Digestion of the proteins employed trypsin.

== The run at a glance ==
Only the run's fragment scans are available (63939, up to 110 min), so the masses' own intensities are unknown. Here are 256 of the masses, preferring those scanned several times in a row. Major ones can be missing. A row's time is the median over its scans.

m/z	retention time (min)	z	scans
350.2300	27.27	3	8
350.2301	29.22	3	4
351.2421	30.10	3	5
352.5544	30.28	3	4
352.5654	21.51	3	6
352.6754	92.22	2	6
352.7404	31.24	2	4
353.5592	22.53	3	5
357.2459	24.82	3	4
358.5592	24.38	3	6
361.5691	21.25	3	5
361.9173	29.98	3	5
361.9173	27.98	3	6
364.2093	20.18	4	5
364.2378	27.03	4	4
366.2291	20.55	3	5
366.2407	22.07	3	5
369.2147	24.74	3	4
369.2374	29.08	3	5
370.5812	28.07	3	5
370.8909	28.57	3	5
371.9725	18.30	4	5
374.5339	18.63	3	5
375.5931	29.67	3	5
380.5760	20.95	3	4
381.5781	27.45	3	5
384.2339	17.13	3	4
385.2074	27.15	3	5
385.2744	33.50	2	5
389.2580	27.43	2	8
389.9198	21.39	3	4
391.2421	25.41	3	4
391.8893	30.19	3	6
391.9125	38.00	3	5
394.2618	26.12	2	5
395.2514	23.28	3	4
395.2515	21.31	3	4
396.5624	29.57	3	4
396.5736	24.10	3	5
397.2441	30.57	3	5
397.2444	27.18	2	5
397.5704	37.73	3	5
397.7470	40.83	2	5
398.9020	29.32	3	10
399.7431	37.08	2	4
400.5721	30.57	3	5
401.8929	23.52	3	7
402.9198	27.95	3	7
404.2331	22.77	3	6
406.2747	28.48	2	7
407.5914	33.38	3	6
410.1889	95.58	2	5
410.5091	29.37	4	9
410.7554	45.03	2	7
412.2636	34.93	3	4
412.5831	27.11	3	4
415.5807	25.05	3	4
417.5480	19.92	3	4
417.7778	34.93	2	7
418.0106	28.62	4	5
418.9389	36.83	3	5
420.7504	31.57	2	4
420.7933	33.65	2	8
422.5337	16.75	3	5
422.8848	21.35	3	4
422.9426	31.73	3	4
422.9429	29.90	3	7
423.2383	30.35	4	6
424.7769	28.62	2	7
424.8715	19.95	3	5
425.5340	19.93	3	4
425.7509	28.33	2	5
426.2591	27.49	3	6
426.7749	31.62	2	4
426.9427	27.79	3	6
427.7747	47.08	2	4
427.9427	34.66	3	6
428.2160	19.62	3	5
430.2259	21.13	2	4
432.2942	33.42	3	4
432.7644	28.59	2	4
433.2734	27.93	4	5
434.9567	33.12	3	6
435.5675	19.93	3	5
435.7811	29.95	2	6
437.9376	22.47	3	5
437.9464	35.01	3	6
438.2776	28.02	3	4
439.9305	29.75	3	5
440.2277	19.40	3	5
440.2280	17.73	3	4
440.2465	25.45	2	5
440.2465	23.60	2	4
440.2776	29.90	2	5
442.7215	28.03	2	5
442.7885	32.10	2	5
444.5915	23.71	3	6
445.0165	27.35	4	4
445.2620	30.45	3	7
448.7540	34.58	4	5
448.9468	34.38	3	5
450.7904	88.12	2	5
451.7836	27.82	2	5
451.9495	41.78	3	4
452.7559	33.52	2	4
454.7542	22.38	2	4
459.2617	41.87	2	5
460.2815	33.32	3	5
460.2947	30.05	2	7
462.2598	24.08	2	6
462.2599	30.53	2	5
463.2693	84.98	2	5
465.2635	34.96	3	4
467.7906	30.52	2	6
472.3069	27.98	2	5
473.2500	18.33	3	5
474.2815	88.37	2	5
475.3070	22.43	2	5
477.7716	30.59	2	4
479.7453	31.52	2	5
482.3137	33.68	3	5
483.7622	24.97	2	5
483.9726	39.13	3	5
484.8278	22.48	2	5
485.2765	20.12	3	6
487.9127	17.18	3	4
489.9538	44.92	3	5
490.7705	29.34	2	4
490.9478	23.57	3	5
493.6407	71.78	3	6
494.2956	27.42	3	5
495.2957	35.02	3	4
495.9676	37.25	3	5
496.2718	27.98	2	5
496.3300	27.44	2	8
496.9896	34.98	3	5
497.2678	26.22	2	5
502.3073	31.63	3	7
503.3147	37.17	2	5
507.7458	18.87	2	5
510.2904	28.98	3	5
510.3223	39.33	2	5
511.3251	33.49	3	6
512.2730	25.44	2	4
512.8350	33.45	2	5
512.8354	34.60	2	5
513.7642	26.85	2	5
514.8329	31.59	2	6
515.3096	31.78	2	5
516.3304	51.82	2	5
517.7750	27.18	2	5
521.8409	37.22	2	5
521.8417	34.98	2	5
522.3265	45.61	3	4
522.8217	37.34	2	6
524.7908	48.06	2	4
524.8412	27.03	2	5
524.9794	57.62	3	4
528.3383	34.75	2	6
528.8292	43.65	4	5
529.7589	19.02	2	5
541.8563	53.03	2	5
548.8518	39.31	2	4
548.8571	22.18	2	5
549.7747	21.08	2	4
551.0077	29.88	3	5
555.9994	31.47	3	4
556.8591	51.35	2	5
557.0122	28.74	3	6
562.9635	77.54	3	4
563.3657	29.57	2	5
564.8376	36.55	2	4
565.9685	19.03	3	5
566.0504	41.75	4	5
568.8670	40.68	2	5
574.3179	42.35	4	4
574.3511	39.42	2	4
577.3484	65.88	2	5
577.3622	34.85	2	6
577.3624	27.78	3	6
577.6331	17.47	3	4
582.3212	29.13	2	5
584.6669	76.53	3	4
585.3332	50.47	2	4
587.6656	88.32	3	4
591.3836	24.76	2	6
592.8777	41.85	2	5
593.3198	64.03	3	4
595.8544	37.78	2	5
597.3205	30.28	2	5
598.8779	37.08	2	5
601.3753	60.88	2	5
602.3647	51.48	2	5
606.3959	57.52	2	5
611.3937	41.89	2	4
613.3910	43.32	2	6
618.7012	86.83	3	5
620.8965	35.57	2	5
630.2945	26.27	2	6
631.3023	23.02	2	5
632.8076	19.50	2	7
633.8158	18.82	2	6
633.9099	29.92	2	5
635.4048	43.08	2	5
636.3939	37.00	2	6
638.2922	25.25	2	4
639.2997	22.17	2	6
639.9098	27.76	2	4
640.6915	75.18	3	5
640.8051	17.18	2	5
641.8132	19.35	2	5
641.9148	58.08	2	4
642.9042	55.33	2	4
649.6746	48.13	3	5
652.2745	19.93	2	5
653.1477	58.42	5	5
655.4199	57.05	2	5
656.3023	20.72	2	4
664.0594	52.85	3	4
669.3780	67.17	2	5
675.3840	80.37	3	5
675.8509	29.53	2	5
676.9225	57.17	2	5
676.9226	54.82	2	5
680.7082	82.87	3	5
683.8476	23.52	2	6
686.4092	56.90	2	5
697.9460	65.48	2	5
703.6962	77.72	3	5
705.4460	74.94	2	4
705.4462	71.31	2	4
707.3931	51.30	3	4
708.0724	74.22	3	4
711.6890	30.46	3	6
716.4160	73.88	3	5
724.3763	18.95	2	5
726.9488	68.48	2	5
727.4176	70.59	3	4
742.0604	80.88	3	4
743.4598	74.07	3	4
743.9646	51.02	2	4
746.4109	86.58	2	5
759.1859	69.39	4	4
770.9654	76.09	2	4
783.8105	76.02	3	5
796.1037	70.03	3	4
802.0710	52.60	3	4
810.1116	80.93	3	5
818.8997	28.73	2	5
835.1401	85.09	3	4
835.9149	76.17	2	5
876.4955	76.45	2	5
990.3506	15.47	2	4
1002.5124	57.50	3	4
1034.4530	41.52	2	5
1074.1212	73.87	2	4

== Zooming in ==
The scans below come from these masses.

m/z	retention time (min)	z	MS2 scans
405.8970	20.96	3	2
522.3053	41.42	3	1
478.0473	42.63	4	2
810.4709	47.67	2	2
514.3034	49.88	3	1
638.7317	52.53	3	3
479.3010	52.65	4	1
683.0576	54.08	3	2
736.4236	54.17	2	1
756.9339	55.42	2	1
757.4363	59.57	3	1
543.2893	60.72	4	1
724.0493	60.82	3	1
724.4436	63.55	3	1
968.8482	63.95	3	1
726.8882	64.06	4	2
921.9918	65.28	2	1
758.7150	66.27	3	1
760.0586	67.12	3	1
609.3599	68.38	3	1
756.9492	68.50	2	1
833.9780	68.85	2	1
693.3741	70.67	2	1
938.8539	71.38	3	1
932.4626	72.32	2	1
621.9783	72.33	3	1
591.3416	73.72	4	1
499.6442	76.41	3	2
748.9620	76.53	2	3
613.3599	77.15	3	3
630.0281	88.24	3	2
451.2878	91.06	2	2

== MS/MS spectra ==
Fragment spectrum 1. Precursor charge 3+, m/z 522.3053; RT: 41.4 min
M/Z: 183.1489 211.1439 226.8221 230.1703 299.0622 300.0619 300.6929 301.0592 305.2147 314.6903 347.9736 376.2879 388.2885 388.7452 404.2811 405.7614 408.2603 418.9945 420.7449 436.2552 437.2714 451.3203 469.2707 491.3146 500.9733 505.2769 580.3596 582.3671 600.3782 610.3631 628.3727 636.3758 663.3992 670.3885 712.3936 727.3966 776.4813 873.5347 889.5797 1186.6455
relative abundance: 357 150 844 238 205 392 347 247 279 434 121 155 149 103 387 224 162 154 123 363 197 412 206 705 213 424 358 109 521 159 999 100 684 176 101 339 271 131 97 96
Ranked matches:
- [TMTpro]-VSHPLM[Oxidation]EK[TMTpro]	very high, 99%
Annotated peaks: 451.32 y1, 580.36 y2, 727.40 y3, 420.74 y4^2, 469.27 y5^2, 404.28 b1, 491.31 b2, 628.37 b3, 314.69 b3^2, 663.40 y3-CH4SO, 776.48 y4-CH4SO, 388.75 y4-CH4SO^2, 873.53 y5-CH4SO, 437.27 y5-CH4SO^2, 610.36 b3-H2O, 376.29 a1, 600.38 a3, 500.97 p-CH4SO^3, 183.15 int. PL-CO, 211.14 int. PL, 305.21 intact tag

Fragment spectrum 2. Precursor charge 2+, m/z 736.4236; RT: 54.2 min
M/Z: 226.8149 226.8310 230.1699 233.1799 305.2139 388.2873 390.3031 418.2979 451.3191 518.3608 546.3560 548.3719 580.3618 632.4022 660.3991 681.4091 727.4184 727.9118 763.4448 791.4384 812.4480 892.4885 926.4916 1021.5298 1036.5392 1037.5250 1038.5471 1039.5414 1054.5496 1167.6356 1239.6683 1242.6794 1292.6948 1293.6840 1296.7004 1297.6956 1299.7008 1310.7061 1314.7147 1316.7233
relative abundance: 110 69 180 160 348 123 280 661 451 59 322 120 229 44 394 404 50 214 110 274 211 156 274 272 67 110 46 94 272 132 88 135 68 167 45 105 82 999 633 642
Ranked matches:
- [TMTpro]-LQNMTEK[TMTpro]	very high, 99%
Annotated peaks: 451.32 y1, 580.36 y2, 681.41 y3, 812.45 y4, 926.49 y5, 1054.55 y6, 418.30 b1, 546.36 b2, 660.40 b3, 791.44 b4, 892.49 b5, 1021.53 b6, 1036.54 y6-H2O, 1037.53 y6-NH3, 390.30 a1, 518.36 a2, 632.40 a3, 763.44 a4, 727.42 p-H2O^2, 727.91 p-NH3^2, 305.21 intact tag

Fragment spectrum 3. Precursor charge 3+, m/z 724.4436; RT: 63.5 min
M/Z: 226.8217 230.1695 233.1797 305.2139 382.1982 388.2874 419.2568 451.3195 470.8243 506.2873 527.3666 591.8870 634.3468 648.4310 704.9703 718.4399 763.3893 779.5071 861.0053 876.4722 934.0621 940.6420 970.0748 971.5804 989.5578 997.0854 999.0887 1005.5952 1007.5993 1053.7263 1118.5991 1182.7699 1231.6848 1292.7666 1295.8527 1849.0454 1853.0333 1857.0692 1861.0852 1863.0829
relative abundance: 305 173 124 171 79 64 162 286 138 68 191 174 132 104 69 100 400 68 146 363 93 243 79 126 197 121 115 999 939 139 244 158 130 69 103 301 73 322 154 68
Ranked matches:
- [TMTpro]-NSQELIELGK[TMTpro]K[TMTpro]	very high, 99%
Annotated peaks: 451.32 y1, 940.64 y3, 470.82 y3^2, 1053.73 y4, 527.37 y4^2, 1182.77 y5, 591.89 y5^2, 1295.85 y6, 648.43 y6^2, 704.97 y7^2, 419.26 b1, 506.29 b2, 634.35 b3, 763.39 b4, 876.47 b5, 989.56 b6, 1118.60 b7, 1231.68 b8, 861.01 b10^2, 718.44 p-H2O^3, 305.21 intact tag

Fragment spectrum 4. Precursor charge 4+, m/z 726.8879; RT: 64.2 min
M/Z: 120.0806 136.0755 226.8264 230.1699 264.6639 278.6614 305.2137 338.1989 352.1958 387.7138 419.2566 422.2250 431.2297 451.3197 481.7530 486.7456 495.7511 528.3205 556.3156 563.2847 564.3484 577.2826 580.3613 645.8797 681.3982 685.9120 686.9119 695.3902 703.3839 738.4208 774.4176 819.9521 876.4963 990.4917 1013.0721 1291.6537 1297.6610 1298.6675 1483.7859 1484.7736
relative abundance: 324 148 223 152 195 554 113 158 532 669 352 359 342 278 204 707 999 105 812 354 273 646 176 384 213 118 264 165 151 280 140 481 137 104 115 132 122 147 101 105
Ranked matches:
- [TMTpro]-NHFASEYIYNAYK[TMTpro]DEK[TMTpro]	very high, 99%
Annotated peaks: 451.32 y1, 580.36 y2, 695.39 y3, 564.35 y4^2, 645.88 y5^2, 681.40 y6^2, 738.42 y7^2, 819.95 y8^2, 876.50 y9^2, 419.26 b1, 556.32 b2, 278.66 b2^2, 703.38 b3, 352.20 b3^2, 774.42 b4, 387.71 b4^2, 431.23 b5^2, 990.49 b6, 495.75 b6^2, 577.28 b7^2, 422.23 b5-H2O^2, 486.75 b6-H2O^2, 528.32 a2, 120.08 imm(F), 136.08 imm(Y), 305.21 intact tag

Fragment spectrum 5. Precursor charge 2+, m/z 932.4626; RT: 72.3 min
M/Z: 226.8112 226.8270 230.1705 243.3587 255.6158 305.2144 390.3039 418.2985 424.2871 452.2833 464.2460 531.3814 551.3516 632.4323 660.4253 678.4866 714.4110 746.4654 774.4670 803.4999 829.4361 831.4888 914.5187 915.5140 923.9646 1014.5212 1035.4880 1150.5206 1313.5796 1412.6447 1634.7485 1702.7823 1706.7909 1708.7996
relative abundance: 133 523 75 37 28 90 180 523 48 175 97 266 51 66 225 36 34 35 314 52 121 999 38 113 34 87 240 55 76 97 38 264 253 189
Ranked matches:
- [TMTpro]-FVYDANWAESTTR	very high, 99%
Annotated peaks: 464.25 y4, 1035.49 y9, 1150.52 y10, 1313.58 y11, 1412.64 y12, 452.28 b1, 551.35 b2, 714.41 b3, 829.44 b4, 1014.52 b6, 424.29 a1, 305.21 intact tag

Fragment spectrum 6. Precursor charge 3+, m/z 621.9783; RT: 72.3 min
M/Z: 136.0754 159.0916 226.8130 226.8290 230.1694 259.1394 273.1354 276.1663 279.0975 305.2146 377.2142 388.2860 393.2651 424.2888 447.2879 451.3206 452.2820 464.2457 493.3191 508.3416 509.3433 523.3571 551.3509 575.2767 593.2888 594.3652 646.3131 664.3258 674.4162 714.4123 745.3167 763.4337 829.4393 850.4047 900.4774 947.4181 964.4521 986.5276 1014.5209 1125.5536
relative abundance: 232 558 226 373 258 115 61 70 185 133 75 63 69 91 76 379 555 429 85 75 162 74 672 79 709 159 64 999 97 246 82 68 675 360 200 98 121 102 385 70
Same neutral mass as scan 5, at another charge and at about the same time. Recurring here: that scan's b1, b2, b3, b4, b6 and y4.
Ranked matches:
- [TMTpro]-FVYDANWAESTTR	very high, 99%
Annotated peaks: 276.17 y2, 377.21 y3, 464.25 y4, 593.29 y5, 664.33 y6, 850.40 y7, 964.45 y8, 452.28 b1, 551.35 b2, 714.41 b3, 829.44 b4, 900.48 b5, 1014.52 b6, 259.14 y2-NH3, 575.28 y5-H2O, 646.31 y6-H2O, 947.42 y8-NH3, 424.29 a1, 523.36 a2, 986.53 a6, 279.10 int. YD, 136.08 imm(Y), 159.09 imm(W), 305.21 intact tag

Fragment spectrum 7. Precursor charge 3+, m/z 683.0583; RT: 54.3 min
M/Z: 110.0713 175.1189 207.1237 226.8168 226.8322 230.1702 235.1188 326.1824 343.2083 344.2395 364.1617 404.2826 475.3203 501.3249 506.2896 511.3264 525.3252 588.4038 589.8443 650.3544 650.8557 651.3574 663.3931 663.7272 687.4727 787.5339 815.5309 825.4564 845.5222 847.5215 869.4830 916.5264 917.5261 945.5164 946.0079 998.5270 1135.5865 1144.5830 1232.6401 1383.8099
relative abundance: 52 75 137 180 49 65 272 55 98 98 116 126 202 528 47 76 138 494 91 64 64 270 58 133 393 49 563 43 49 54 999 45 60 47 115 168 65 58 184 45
Ranked matches:
- [TMTpro]-VALVQPHEPGATTVPAR	very high, 99%
Annotated peaks: 175.12 y1, 343.21 y3, 869.48 y9, 998.53 y10, 1135.59 y11, 1232.64 y12, 404.28 b1, 475.32 b2, 588.40 b3, 687.47 b4, 815.53 b5, 525.33 b7^2, 589.84 b8^2, 326.18 y3-NH3, 787.53 a5, 207.12 int. PH-CO, 235.12 int. PH, 364.16 int. PHE, 110.07 imm(H)

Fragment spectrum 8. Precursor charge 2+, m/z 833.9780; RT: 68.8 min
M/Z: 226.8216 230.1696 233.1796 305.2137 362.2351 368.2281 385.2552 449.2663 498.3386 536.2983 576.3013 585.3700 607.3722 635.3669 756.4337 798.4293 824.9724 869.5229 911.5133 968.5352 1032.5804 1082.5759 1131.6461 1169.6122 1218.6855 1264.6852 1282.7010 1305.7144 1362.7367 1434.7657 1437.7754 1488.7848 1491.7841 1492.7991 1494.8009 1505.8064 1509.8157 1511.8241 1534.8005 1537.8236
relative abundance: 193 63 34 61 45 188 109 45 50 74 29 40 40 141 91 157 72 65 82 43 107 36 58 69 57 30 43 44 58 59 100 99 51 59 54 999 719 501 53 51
Ranked matches:
- [TMTpro]-GSSVYLGNSLPIR	very high, 99%
Annotated peaks: 385.26 y3, 498.34 y4, 585.37 y5, 756.43 y7, 869.52 y8, 1032.58 y9, 1131.65 y10, 1218.69 y11, 1305.71 y12, 362.24 b1, 449.27 b2, 536.30 b3, 635.37 b4, 798.43 b5, 911.51 b6, 968.54 b7, 1082.58 b8, 1169.61 b9, 1282.70 b10, 368.23 y3-NH3, 1264.69 b10-H2O, 607.37 a4, 824.97 p-H2O^2, 305.21 intact tag

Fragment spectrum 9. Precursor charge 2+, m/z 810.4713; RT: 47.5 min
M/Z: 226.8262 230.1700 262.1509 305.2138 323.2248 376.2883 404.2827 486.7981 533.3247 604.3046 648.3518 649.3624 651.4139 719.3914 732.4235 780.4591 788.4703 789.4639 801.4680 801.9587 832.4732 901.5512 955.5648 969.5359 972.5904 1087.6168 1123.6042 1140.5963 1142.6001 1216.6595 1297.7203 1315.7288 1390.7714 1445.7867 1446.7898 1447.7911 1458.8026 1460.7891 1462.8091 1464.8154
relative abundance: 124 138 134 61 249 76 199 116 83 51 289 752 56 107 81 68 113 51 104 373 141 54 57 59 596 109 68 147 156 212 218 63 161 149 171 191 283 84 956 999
Ranked matches:
- [TMTpro]-NSAAIAHAEK[TMTpro]	low, 40%
- none of these	low, 60%
Annotated peaks: 788.47 y4, 972.59 y6, 486.80 y6^2, 648.35 b4, 832.47 b6, 969.54 b7, 955.56 y6-NH3, 801.47 p-H2O^2, 801.96 p-NH3^2, 305.21 intact tag

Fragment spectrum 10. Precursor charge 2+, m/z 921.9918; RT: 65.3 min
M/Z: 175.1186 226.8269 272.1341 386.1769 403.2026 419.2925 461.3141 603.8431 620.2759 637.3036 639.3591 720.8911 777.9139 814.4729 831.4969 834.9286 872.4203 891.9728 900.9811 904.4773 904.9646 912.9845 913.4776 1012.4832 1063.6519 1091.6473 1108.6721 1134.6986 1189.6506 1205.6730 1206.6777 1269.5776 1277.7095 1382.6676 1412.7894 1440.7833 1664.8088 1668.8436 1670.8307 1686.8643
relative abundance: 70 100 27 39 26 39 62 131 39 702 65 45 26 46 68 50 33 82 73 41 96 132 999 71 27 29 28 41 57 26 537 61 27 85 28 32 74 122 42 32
Ranked matches:
- [TMTpro]-RLAGEFLDAYNNR	very high, 99%
Annotated peaks: 175.12 y1, 403.20 y3, 637.30 y5, 1012.48 y8, 1269.58 y11, 1382.67 y12, 461.31 b1, 831.50 b5, 1091.65 b7, 1206.68 b8, 603.84 b8^2, 1277.71 b9, 639.36 b9^2, 1440.78 b10, 720.89 b10^2, 777.91 b11^2, 1668.84 b12, 834.93 b12^2, 272.13 y2-NH3, 386.18 y3-NH3, 620.28 y5-NH3, 814.47 b5-NH3, 1189.65 b8-NH3, 1063.65 a7, 1412.79 a10, 912.98 p-H2O^2, 913.48 p-NH3^2

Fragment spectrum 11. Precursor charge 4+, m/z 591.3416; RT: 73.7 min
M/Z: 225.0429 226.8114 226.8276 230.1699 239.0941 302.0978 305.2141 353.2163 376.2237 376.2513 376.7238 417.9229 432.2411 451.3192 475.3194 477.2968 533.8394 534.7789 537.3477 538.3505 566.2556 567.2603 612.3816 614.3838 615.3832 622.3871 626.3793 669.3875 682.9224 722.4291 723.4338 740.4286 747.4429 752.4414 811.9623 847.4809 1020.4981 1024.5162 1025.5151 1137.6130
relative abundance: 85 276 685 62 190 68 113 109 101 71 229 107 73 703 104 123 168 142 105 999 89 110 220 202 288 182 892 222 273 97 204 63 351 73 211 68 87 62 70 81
Ranked matches:
- [TMTpro]-EK[TMTpro]SINALEEAMSK[TMTpro]	very high, 99%
Annotated peaks: 451.32 y1, 538.35 y2, 669.39 y3, 740.43 y4, 477.30 b3^2, 533.84 b4^2, 626.38 b6^2, 682.92 b7^2, 747.44 b8^2, 811.96 b9^2, 847.48 b10^2, 305.21 intact tag

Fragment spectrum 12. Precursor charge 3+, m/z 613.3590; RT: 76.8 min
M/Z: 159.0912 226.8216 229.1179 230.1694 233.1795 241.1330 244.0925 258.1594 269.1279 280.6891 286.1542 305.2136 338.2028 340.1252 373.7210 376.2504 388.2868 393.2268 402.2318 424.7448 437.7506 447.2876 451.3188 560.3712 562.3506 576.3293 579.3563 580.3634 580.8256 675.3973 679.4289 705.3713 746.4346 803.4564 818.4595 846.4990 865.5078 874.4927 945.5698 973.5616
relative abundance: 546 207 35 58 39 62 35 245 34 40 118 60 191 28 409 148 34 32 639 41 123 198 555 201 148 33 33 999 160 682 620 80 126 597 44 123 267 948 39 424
Ranked matches:
- [TMTpro]-AALDAGAVWVEK[TMTpro]	very high, 99%
Annotated peaks: 451.32 y1, 580.36 y2, 679.43 y3, 865.51 y4, 376.25 b1, 447.29 b2, 560.37 b3, 675.40 b4, 746.43 b5, 803.46 b6, 874.49 b7, 973.56 b8, 562.35 y2-H2O, 424.74 y4-NH3^2, 846.50 a7, 945.57 a8, 229.12 int. LD, 244.09 int. DAG, 258.16 int. VW-CO, 286.15 int. VW, 159.09 imm(W), 305.21 intact tag

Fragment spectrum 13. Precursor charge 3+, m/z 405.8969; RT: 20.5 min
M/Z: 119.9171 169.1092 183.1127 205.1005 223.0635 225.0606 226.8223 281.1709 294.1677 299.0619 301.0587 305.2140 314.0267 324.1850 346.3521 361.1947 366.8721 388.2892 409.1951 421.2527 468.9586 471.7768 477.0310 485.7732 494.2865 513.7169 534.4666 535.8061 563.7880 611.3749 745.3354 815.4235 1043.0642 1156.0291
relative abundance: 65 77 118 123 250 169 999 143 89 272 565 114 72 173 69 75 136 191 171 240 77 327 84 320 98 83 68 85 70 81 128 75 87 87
Ranked matches:
- RHDK[TMTpro]EQV	high, 85%
- none of these	very low, 15%
Annotated peaks: 294.17 b2, 409.20 b3, 205.10 b3^2, 421.25 b4^2, 485.77 b5^2, 305.21 intact tag

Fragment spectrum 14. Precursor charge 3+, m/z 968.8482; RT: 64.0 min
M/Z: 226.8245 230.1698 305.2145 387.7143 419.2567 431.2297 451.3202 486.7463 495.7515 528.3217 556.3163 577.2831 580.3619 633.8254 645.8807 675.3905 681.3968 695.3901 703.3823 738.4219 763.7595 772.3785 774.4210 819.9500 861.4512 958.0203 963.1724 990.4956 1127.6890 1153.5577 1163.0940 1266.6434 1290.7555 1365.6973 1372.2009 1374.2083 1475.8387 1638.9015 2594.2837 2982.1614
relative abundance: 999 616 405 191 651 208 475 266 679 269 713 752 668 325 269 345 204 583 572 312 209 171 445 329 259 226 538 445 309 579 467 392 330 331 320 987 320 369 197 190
Same neutral mass as scan 4, at another charge and at about the same time. Recurring here: that scan's b7^2, y1, y2, y3, y5^2, y6^2, y7^2 and y8^2.
Ranked matches:
- [TMTpro]-NHFASEYIYNAYK[TMTpro]DEK[TMTpro]	very high, 99%
Annotated peaks: 451.32 y1, 580.36 y2, 695.39 y3, 1127.69 y4, 1290.76 y5, 645.88 y5^2, 681.40 y6^2, 1475.84 y7, 738.42 y7^2, 1638.90 y8, 819.95 y8^2, 958.02 y10^2, 419.26 b1, 556.32 b2, 703.38 b3, 774.42 b4, 387.71 b4^2, 861.45 b5, 431.23 b5^2, 990.50 b6, 495.75 b6^2, 1153.56 b7, 577.28 b7^2, 1266.64 b8, 633.83 b8^2, 772.38 b10^2, 1163.09 b14^2, 486.75 b6-H2O^2, 528.32 a2, 675.39 a3, 963.17 p-NH3^3, 305.21 intact tag

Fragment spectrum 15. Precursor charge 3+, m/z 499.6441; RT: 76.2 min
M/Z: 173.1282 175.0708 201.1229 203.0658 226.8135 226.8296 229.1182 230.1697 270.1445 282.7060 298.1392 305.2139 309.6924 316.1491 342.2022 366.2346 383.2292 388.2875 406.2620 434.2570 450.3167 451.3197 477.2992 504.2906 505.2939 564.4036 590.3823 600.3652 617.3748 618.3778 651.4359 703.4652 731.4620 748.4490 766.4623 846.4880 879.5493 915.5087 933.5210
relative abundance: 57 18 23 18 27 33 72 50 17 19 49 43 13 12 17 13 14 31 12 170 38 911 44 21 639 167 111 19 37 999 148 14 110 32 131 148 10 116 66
Ranked matches:
- [TMTpro]-EALLDSLK[TMTpro]	very high, 99%
Annotated peaks: 451.32 y1, 564.40 y2, 282.71 y2^2, 651.44 y3, 766.46 y4, 879.55 y5, 434.26 b1, 505.29 b2, 618.38 b3, 731.46 b4, 846.49 b5, 933.52 b6, 748.45 y4-H2O, 600.37 b3-H2O, 915.51 b6-H2O, 406.26 a1, 477.30 a2, 590.38 a3, 703.47 a4, 173.13 int. SL-CO, 175.07 int. DS-CO, 201.12 int. SL, 203.07 int. DS, 229.12 int. LD, 298.14 int. LDS-H2O, 316.15 int. LDS, 342.20 int. LLD, 305.21 intact tag

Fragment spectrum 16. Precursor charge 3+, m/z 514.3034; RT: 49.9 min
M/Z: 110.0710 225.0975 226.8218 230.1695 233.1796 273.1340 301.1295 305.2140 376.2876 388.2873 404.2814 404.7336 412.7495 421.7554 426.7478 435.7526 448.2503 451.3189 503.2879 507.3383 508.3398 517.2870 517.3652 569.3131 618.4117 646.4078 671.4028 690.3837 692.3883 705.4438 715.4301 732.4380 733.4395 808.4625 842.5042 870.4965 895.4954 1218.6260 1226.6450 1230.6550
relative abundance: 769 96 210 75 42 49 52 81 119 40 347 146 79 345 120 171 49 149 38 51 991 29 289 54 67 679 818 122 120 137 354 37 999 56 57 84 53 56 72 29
Ranked matches:
- [TMTpro]-VLESHYGK[TMTpro]	very high, 99%
Annotated peaks: 451.32 y1, 508.34 y2, 671.40 y3, 808.46 y4, 404.73 y4^2, 895.50 y5, 448.25 y5^2, 569.31 y7^2, 404.28 b1, 517.37 b2, 646.41 b3, 733.44 b4, 870.50 b5, 435.75 b5^2, 517.29 b6^2, 715.43 b4-H2O, 426.75 b5-H2O^2, 376.29 a1, 618.41 a3, 705.44 a4, 842.50 a5, 225.10 int. SH, 273.13 int. HY-CO, 301.13 int. HY, 110.07 imm(H), 305.21 intact tag

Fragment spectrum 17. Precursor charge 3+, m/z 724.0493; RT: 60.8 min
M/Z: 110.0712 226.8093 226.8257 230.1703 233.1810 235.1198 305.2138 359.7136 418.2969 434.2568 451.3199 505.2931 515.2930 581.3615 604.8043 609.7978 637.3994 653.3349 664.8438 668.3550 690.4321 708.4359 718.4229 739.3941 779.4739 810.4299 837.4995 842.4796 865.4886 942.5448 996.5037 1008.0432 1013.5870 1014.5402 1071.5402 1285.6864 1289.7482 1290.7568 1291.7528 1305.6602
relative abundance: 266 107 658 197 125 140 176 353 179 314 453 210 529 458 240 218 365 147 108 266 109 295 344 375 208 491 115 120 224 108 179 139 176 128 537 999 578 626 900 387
Ranked matches:
- [TMTpro]-LYHFPHGGDVIDSPGVR	very high, 99%
Annotated peaks: 515.29 y5, 842.48 y8, 1014.54 y10, 1071.54 y11, 604.80 y12^2, 1305.66 y13, 653.33 y13^2, 418.30 b1, 581.36 b2, 718.42 b3, 359.71 b3^2, 865.49 b4, 664.84 b9^2, 996.50 y10-H2O, 690.43 a3, 837.50 a4, 110.07 imm(H), 305.21 intact tag
Likely interfering peptide: [TMTpro]-EAYAAWK[TMTpro]/2 at m/z 723.91, with 451.32 y1, 505.29 b2, 637.40 y2, 668.36 b3, 708.44 y3, 739.39 b4, 779.47 y4, 810.43 b5

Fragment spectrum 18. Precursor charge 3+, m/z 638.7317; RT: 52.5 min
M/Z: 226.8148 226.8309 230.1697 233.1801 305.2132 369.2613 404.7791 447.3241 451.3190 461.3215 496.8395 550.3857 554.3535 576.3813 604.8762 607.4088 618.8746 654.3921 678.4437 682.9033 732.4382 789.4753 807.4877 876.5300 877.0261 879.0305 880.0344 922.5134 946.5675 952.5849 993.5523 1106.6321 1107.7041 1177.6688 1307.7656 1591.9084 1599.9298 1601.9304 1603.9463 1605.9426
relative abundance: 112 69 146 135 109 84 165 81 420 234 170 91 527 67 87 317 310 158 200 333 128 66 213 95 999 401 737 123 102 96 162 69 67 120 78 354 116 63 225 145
Ranked matches:
- [TMTpro]-K[TMTpro]ALADEAGVK[TMTpro]	very high, 99%
Annotated peaks: 451.32 y1, 550.39 y2, 607.41 y3, 678.44 y4, 807.49 y5, 922.51 y6, 993.55 y7, 1106.63 y8, 1177.67 y9, 369.26 b1^2, 404.78 b2^2, 461.32 b3^2, 496.84 b4^2, 1107.70 b5, 554.35 b5^2, 618.87 b6^2, 654.39 b7^2, 682.90 b8^2, 732.44 b9^2, 789.48 y5-H2O, 305.21 intact tag

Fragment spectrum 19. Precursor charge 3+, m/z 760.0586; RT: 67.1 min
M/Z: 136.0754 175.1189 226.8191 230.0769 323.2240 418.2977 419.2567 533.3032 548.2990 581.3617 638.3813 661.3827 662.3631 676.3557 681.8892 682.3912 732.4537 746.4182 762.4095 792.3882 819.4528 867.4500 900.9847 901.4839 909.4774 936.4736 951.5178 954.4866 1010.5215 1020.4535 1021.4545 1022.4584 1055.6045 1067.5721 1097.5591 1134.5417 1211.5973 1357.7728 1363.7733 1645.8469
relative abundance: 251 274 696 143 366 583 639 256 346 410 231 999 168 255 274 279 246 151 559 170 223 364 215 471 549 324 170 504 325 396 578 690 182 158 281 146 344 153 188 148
Ranked matches:
- [TMTpro]-LYGNDSLNSTFTQSTVAR	very high, 99%
Annotated peaks: 175.12 y1, 533.30 y5, 762.41 y7, 909.48 y8, 1010.52 y9, 1097.56 y10, 1211.60 y11, 418.30 b1, 581.36 b2, 638.38 b3, 867.45 b5, 954.49 b6, 1067.57 b7, 936.47 b6-H2O, 136.08 imm(Y)

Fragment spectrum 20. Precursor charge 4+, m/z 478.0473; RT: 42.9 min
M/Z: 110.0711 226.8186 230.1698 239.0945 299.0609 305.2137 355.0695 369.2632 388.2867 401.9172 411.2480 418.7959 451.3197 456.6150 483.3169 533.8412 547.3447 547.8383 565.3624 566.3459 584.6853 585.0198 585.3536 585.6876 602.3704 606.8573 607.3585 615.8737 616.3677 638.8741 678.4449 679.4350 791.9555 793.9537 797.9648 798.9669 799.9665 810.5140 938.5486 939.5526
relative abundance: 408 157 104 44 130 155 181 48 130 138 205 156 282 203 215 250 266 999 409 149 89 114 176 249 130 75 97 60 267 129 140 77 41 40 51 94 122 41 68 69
Ranked matches:
- [TMTpro]-K[TMTpro]VQ[Deamidated]EHLNK[TMTpro]	very high, 98%
Annotated peaks: 451.32 y1, 565.36 y2, 678.44 y3, 369.26 b1^2, 418.80 b2^2, 483.32 b3^2, 547.84 b4^2, 616.37 b5^2, 411.25 b5^3, 607.36 b5-H2O^2, 110.07 imm(H), 305.21 intact tag

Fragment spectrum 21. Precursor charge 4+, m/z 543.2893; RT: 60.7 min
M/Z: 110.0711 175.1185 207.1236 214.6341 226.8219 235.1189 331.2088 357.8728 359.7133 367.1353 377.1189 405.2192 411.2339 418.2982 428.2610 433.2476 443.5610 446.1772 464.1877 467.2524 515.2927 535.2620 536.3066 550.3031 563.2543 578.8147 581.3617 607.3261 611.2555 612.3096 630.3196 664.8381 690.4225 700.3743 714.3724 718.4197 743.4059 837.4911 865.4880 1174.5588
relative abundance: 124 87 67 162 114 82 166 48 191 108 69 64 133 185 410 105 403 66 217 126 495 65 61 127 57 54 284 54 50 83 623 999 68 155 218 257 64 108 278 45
The same neutral mass as scan 17, in a different charge state and at about the same time. Shared peaks include scan 17's b1, b2, b3, b3^2, b4, b9^2 and y5.
Ranked matches:
- [TMTpro]-LYHFPHGGDVIDSPGVR	very high, 99%
Annotated peaks: 175.12 y1, 331.21 y3, 428.26 y4, 214.63 y4^2, 515.29 y5, 630.32 y6, 743.41 y7, 418.30 b1, 581.36 b2, 718.42 b3, 359.71 b3^2, 865.49 b4, 433.25 b4^2, 550.30 b6^2, 578.81 b7^2, 607.33 b8^2, 405.22 b8^3, 664.84 b9^2, 443.56 b9^3, 714.37 b10^2, 411.23 y4-NH3, 612.31 y6-H2O, 690.42 a3, 837.49 a4, 207.12 int. PH-CO, 235.12 int. PH, 367.14 int. HGGD, 464.19 int. PHGGD, 563.25 int. PHGGDV, 110.07 imm(H)

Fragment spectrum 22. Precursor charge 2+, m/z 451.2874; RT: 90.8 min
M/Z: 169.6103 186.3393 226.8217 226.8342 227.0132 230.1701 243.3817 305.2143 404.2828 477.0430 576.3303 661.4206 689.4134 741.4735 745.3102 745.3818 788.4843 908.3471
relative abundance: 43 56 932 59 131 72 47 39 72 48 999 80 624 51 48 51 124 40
Ranked matches: not identified

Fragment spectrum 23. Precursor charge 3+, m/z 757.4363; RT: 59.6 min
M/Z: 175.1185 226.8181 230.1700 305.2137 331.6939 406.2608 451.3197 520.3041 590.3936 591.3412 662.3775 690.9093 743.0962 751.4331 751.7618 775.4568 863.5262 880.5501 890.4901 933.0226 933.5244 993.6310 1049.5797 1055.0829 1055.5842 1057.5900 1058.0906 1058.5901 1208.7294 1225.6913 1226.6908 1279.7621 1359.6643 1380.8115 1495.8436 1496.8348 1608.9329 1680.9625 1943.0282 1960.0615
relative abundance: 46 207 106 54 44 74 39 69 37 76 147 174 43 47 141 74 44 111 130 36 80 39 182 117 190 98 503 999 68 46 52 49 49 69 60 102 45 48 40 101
Ranked matches:
- [TMTpro]-TNAALDTANTISSVK[TMTpro]R	very high, 99%
Annotated peaks: 175.12 y1, 880.55 y5, 993.63 y6, 1208.73 y8, 1279.76 y9, 1380.81 y10, 690.91 y10^2, 1495.84 y11, 1608.93 y12, 933.02 y15^2, 406.26 b1, 520.30 b2, 591.34 b3, 662.38 b4, 775.46 b5, 890.49 b6, 590.39 y2-NH3, 863.53 y5-NH3, 751.43 p-H2O^3, 751.76 p-NH3^3, 305.21 intact tag, 1496.83 y11 M+1

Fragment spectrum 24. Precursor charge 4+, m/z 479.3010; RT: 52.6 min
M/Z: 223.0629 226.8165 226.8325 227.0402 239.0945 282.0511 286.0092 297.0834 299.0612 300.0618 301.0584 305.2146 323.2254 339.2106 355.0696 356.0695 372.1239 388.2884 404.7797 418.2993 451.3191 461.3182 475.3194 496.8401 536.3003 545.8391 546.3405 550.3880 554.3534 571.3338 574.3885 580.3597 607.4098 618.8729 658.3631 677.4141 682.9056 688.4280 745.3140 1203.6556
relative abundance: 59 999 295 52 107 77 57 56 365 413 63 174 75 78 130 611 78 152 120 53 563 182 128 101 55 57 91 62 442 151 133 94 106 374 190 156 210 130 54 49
The same neutral mass as scan 18, at another charge and at about the same time. The peaks in common include that scan's b3^2, b4^2, b5^2, b6^2, b8^2, y1, y2 and y3.
Ranked matches:
- [TMTpro]-K[TMTpro]ALADEAGVK[TMTpro]	very high, 99%
Annotated peaks: 451.32 y1, 550.39 y2, 607.41 y3, 404.78 b2^2, 461.32 b3^2, 496.84 b4^2, 554.35 b5^2, 618.87 b6^2, 682.91 b8^2, 545.84 b5-NH3^2, 305.21 intact tag

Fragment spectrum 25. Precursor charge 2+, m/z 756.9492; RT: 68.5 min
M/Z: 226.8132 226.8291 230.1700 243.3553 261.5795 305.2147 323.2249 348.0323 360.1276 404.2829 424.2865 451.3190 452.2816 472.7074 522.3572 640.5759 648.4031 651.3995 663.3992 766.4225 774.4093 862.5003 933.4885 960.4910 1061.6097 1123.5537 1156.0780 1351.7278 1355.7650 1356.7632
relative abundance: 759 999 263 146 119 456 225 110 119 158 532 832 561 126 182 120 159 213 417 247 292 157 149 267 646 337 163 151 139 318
Ranked matches:
- [TMTpro]-FPVVDEAK[TMTpro]	very high, 99%
Annotated peaks: 451.32 y1, 522.36 y2, 651.40 y3, 766.42 y4, 1061.61 y7, 452.28 b1, 648.40 b3, 862.50 b5, 424.29 a1, 305.21 intact tag

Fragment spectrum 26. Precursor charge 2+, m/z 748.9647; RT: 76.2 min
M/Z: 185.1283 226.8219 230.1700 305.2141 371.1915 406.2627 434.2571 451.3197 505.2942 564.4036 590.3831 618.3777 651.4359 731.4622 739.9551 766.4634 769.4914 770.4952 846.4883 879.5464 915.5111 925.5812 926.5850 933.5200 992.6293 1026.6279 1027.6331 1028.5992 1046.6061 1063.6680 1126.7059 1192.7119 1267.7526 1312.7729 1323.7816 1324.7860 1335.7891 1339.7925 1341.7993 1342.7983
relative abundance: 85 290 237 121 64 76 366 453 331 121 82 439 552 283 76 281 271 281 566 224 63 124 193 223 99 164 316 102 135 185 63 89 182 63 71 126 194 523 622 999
The same neutral mass as scan 15, at another charge and at about the same time. Shared peaks include scan 15's b4, b5, b6, y1, y2, y3, y4 and y5.
Ranked matches:
- [TMTpro]-EALLDSLK[TMTpro]	very high, 99%
Annotated peaks: 451.32 y1, 564.40 y2, 651.44 y3, 766.46 y4, 879.55 y5, 992.63 y6, 1063.67 y7, 434.26 b1, 505.29 b2, 618.38 b3, 731.46 b4, 846.49 b5, 933.52 b6, 1046.61 b7, 915.51 b6-H2O, 1028.60 b7-H2O, 406.26 a1, 590.38 a3, 739.96 p-H2O^2, 185.13 int. AL, 305.21 intact tag

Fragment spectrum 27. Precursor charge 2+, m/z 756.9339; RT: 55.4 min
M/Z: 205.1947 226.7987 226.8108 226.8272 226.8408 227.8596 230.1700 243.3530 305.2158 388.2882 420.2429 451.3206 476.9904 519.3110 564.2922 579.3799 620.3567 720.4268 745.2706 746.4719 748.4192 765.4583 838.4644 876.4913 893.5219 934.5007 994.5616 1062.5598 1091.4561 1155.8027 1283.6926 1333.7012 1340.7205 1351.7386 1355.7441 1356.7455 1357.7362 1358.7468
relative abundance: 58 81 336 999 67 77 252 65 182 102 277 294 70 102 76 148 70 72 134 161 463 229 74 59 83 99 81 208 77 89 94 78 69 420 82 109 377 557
Ranked matches:
- [TMTpro]-DVTQWQK[TMTpro]	very high, 99%
Annotated peaks: 451.32 y1, 579.38 y2, 765.46 y3, 893.52 y4, 994.56 y5, 420.24 b1, 519.31 b2, 620.36 b3, 748.42 b4, 934.50 b5, 1062.56 b6, 876.49 y4-NH3, 720.43 a4, 305.22 intact tag

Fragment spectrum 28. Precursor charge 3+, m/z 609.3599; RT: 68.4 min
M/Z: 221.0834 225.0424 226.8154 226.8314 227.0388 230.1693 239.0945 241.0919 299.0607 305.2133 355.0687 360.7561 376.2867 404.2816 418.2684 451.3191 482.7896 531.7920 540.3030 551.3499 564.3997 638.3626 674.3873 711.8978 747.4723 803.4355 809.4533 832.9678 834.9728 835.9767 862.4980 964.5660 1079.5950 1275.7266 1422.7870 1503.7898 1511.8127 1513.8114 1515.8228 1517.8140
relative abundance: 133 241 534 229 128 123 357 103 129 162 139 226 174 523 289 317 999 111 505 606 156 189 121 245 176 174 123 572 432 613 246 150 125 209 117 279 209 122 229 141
Ranked matches:
- [TMTpro]-VFPVN[Deamidated]EDRLK[TMTpro]	very high, 99%
Annotated peaks: 451.32 y1, 564.40 y2, 360.76 y3^2, 418.27 y4^2, 964.57 y5, 482.79 y5^2, 1079.60 y6, 540.30 y6^2, 1275.73 y8, 638.36 y8^2, 1422.79 y9, 711.90 y9^2, 404.28 b1, 551.35 b2, 747.47 b4, 862.50 b5, 531.79 y6-NH3^2, 376.29 a1, 305.21 intact tag

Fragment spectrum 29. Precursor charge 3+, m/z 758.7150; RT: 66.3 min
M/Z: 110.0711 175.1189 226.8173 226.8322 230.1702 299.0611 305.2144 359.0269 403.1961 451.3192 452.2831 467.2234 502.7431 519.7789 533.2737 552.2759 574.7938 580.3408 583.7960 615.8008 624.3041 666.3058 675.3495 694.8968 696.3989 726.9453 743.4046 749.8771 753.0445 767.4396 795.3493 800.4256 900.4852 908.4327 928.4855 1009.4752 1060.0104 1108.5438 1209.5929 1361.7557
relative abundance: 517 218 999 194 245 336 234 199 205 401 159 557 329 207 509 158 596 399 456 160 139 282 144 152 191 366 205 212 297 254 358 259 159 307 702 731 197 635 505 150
Ranked matches:
- [TMTpro]-FQYGQHTVTLETGMMAR	very high, 99%
Annotated peaks: 175.12 y1, 666.31 y6, 795.35 y7, 908.43 y8, 1009.48 y9, 1108.54 y10, 1209.59 y11, 452.28 b1, 580.34 b2, 743.40 b3, 800.43 b4, 928.49 b5, 533.27 b6^2, 583.80 b7^2, 574.79 b7-H2O^2, 675.35 b9-NH3^2, 900.49 a5, 753.04 p-NH3^3, 110.07 imm(H), 305.21 intact tag

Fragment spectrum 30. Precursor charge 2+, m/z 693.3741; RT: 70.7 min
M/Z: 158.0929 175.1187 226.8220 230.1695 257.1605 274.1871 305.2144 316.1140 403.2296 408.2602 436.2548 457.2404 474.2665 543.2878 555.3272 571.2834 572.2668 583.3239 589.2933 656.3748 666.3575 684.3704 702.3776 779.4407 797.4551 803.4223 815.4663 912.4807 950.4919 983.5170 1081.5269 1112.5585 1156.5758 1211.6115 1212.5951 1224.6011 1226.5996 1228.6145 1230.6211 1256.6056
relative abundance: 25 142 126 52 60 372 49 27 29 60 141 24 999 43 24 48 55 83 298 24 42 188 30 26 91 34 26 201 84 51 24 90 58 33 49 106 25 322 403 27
Ranked matches:
- [TMTpro]-MFTIN[Deamidated]AEVR	very high, 99%
Annotated peaks: 175.12 y1, 274.19 y2, 403.23 y3, 474.27 y4, 589.29 y5, 702.38 y6, 803.42 y7, 950.49 y8, 436.25 b1, 583.32 b2, 684.37 b3, 797.46 b4, 912.48 b5, 983.52 b6, 1112.56 b7, 158.09 y1-NH3, 257.16 y2-NH3, 457.24 y4-NH3, 571.28 y5-H2O, 572.27 y5-NH3, 666.36 b3-H2O, 779.44 b4-H2O, 408.26 a1, 555.33 a2, 656.37 a3, 316.11 int. N[Deamidated]AE, 305.21 intact tag

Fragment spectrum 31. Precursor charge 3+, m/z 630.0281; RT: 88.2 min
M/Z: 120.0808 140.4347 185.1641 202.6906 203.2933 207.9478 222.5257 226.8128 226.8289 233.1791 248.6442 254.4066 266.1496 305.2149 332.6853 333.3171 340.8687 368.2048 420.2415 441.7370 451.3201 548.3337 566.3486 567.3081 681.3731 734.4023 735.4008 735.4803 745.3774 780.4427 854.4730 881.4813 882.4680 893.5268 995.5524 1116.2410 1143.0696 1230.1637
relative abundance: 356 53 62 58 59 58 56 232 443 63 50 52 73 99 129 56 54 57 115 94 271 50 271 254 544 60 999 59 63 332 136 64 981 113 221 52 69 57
Ranked matches:
- [TMTpro]-DFPAFIIVDDK[TMTpro]	low, 50%
- [TMTpro]-DFPAFILVDDK[TMTpro]	low, 50%
Leucine and isoleucine cannot be told apart here.
Annotated peaks, assuming the first: 451.32 y1, 566.35 y2, 681.37 y3, 780.44 y4, 893.53 y5, 420.24 b1, 567.31 b2, 735.40 b4, 882.47 b5, 995.55 b6, 548.33 y2-H2O, 854.47 a5, 120.08 imm(F), 305.21 intact tag

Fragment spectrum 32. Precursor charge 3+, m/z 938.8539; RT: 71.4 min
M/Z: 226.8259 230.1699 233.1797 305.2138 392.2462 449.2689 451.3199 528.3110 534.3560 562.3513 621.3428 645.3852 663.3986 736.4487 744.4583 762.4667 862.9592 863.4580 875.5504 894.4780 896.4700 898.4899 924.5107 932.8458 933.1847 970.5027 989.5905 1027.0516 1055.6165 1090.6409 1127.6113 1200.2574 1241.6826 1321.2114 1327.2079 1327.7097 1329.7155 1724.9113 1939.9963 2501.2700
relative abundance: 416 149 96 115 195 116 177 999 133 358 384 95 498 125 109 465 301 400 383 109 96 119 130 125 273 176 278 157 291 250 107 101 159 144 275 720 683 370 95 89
Ranked matches:
- [TMTpro]-SGLTVLNTPGTIDADYRGEVK[TMTpro]	very high, 99%
Annotated peaks: 451.32 y1, 736.45 y4, 1055.62 y6, 528.31 y6^2, 1241.68 y8, 621.34 y8^2, 1724.91 y13, 862.96 y13^2, 1940.00 y15, 970.50 y15^2, 1027.05 y16^2, 392.25 b1, 449.27 b2, 562.35 b3, 663.40 b4, 762.47 b5, 875.55 b6, 989.59 b7, 1090.64 b8, 645.39 b4-H2O, 744.46 b5-H2O, 534.36 a3, 932.85 p-H2O^3, 933.18 p-NH3^3, 305.21 intact tag, 863.46 y13^2 M+1

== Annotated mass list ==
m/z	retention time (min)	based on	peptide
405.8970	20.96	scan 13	RHDK[TMTpro]EQV
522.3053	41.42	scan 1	[TMTpro]-VSHPLM[Oxidation]EK[TMTpro]
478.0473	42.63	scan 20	[TMTpro]-K[TMTpro]VQ[Deamidated]EHLNK[TMTpro]
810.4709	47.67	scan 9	[TMTpro]-NSAAIAHAEK[TMTpro] (only a guess)
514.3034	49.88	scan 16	[TMTpro]-VLESHYGK[TMTpro]
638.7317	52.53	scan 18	[TMTpro]-K[TMTpro]ALADEAGVK[TMTpro]
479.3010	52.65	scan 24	[TMTpro]-K[TMTpro]ALADEAGVK[TMTpro]
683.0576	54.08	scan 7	[TMTpro]-VALVQPHEPGATTVPAR
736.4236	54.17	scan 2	[TMTpro]-LQNMTEK[TMTpro]
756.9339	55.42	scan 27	[TMTpro]-DVTQWQK[TMTpro]
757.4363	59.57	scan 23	[TMTpro]-TNAALDTANTISSVK[TMTpro]R
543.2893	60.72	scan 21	[TMTpro]-LYHFPHGGDVIDSPGVR
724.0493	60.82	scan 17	[TMTpro]-LYHFPHGGDVIDSPGVR
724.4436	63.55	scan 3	[TMTpro]-NSQELIELGK[TMTpro]K[TMTpro]
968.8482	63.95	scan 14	[TMTpro]-NHFASEYIYNAYK[TMTpro]DEK[TMTpro]
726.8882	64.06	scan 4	[TMTpro]-NHFASEYIYNAYK[TMTpro]DEK[TMTpro]
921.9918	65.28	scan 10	[TMTpro]-RLAGEFLDAYNNR
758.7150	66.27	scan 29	[TMTpro]-FQYGQHTVTLETGMMAR
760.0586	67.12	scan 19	[TMTpro]-LYGNDSLNSTFTQSTVAR
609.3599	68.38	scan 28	[TMTpro]-VFPVN[Deamidated]EDRLK[TMTpro]
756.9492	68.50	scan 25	[TMTpro]-FPVVDEAK[TMTpro]
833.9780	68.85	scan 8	[TMTpro]-GSSVYLGNSLPIR
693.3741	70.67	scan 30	[TMTpro]-MFTIN[Deamidated]AEVR
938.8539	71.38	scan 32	[TMTpro]-SGLTVLNTPGTIDADYRGEVK[TMTpro]
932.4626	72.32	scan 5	[TMTpro]-FVYDANWAESTTR
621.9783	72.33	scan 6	[TMTpro]-FVYDANWAESTTR
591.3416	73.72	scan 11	[TMTpro]-EK[TMTpro]SINALEEAMSK[TMTpro]
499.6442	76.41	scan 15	[TMTpro]-EALLDSLK[TMTpro]
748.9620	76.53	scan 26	[TMTpro]-EALLDSLK[TMTpro]
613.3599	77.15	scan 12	[TMTpro]-AALDAGAVWVEK[TMTpro]
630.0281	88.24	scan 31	[TMTpro]-DFPAFIIVDDK[TMTpro] (I or L uncertain)
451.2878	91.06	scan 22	unknown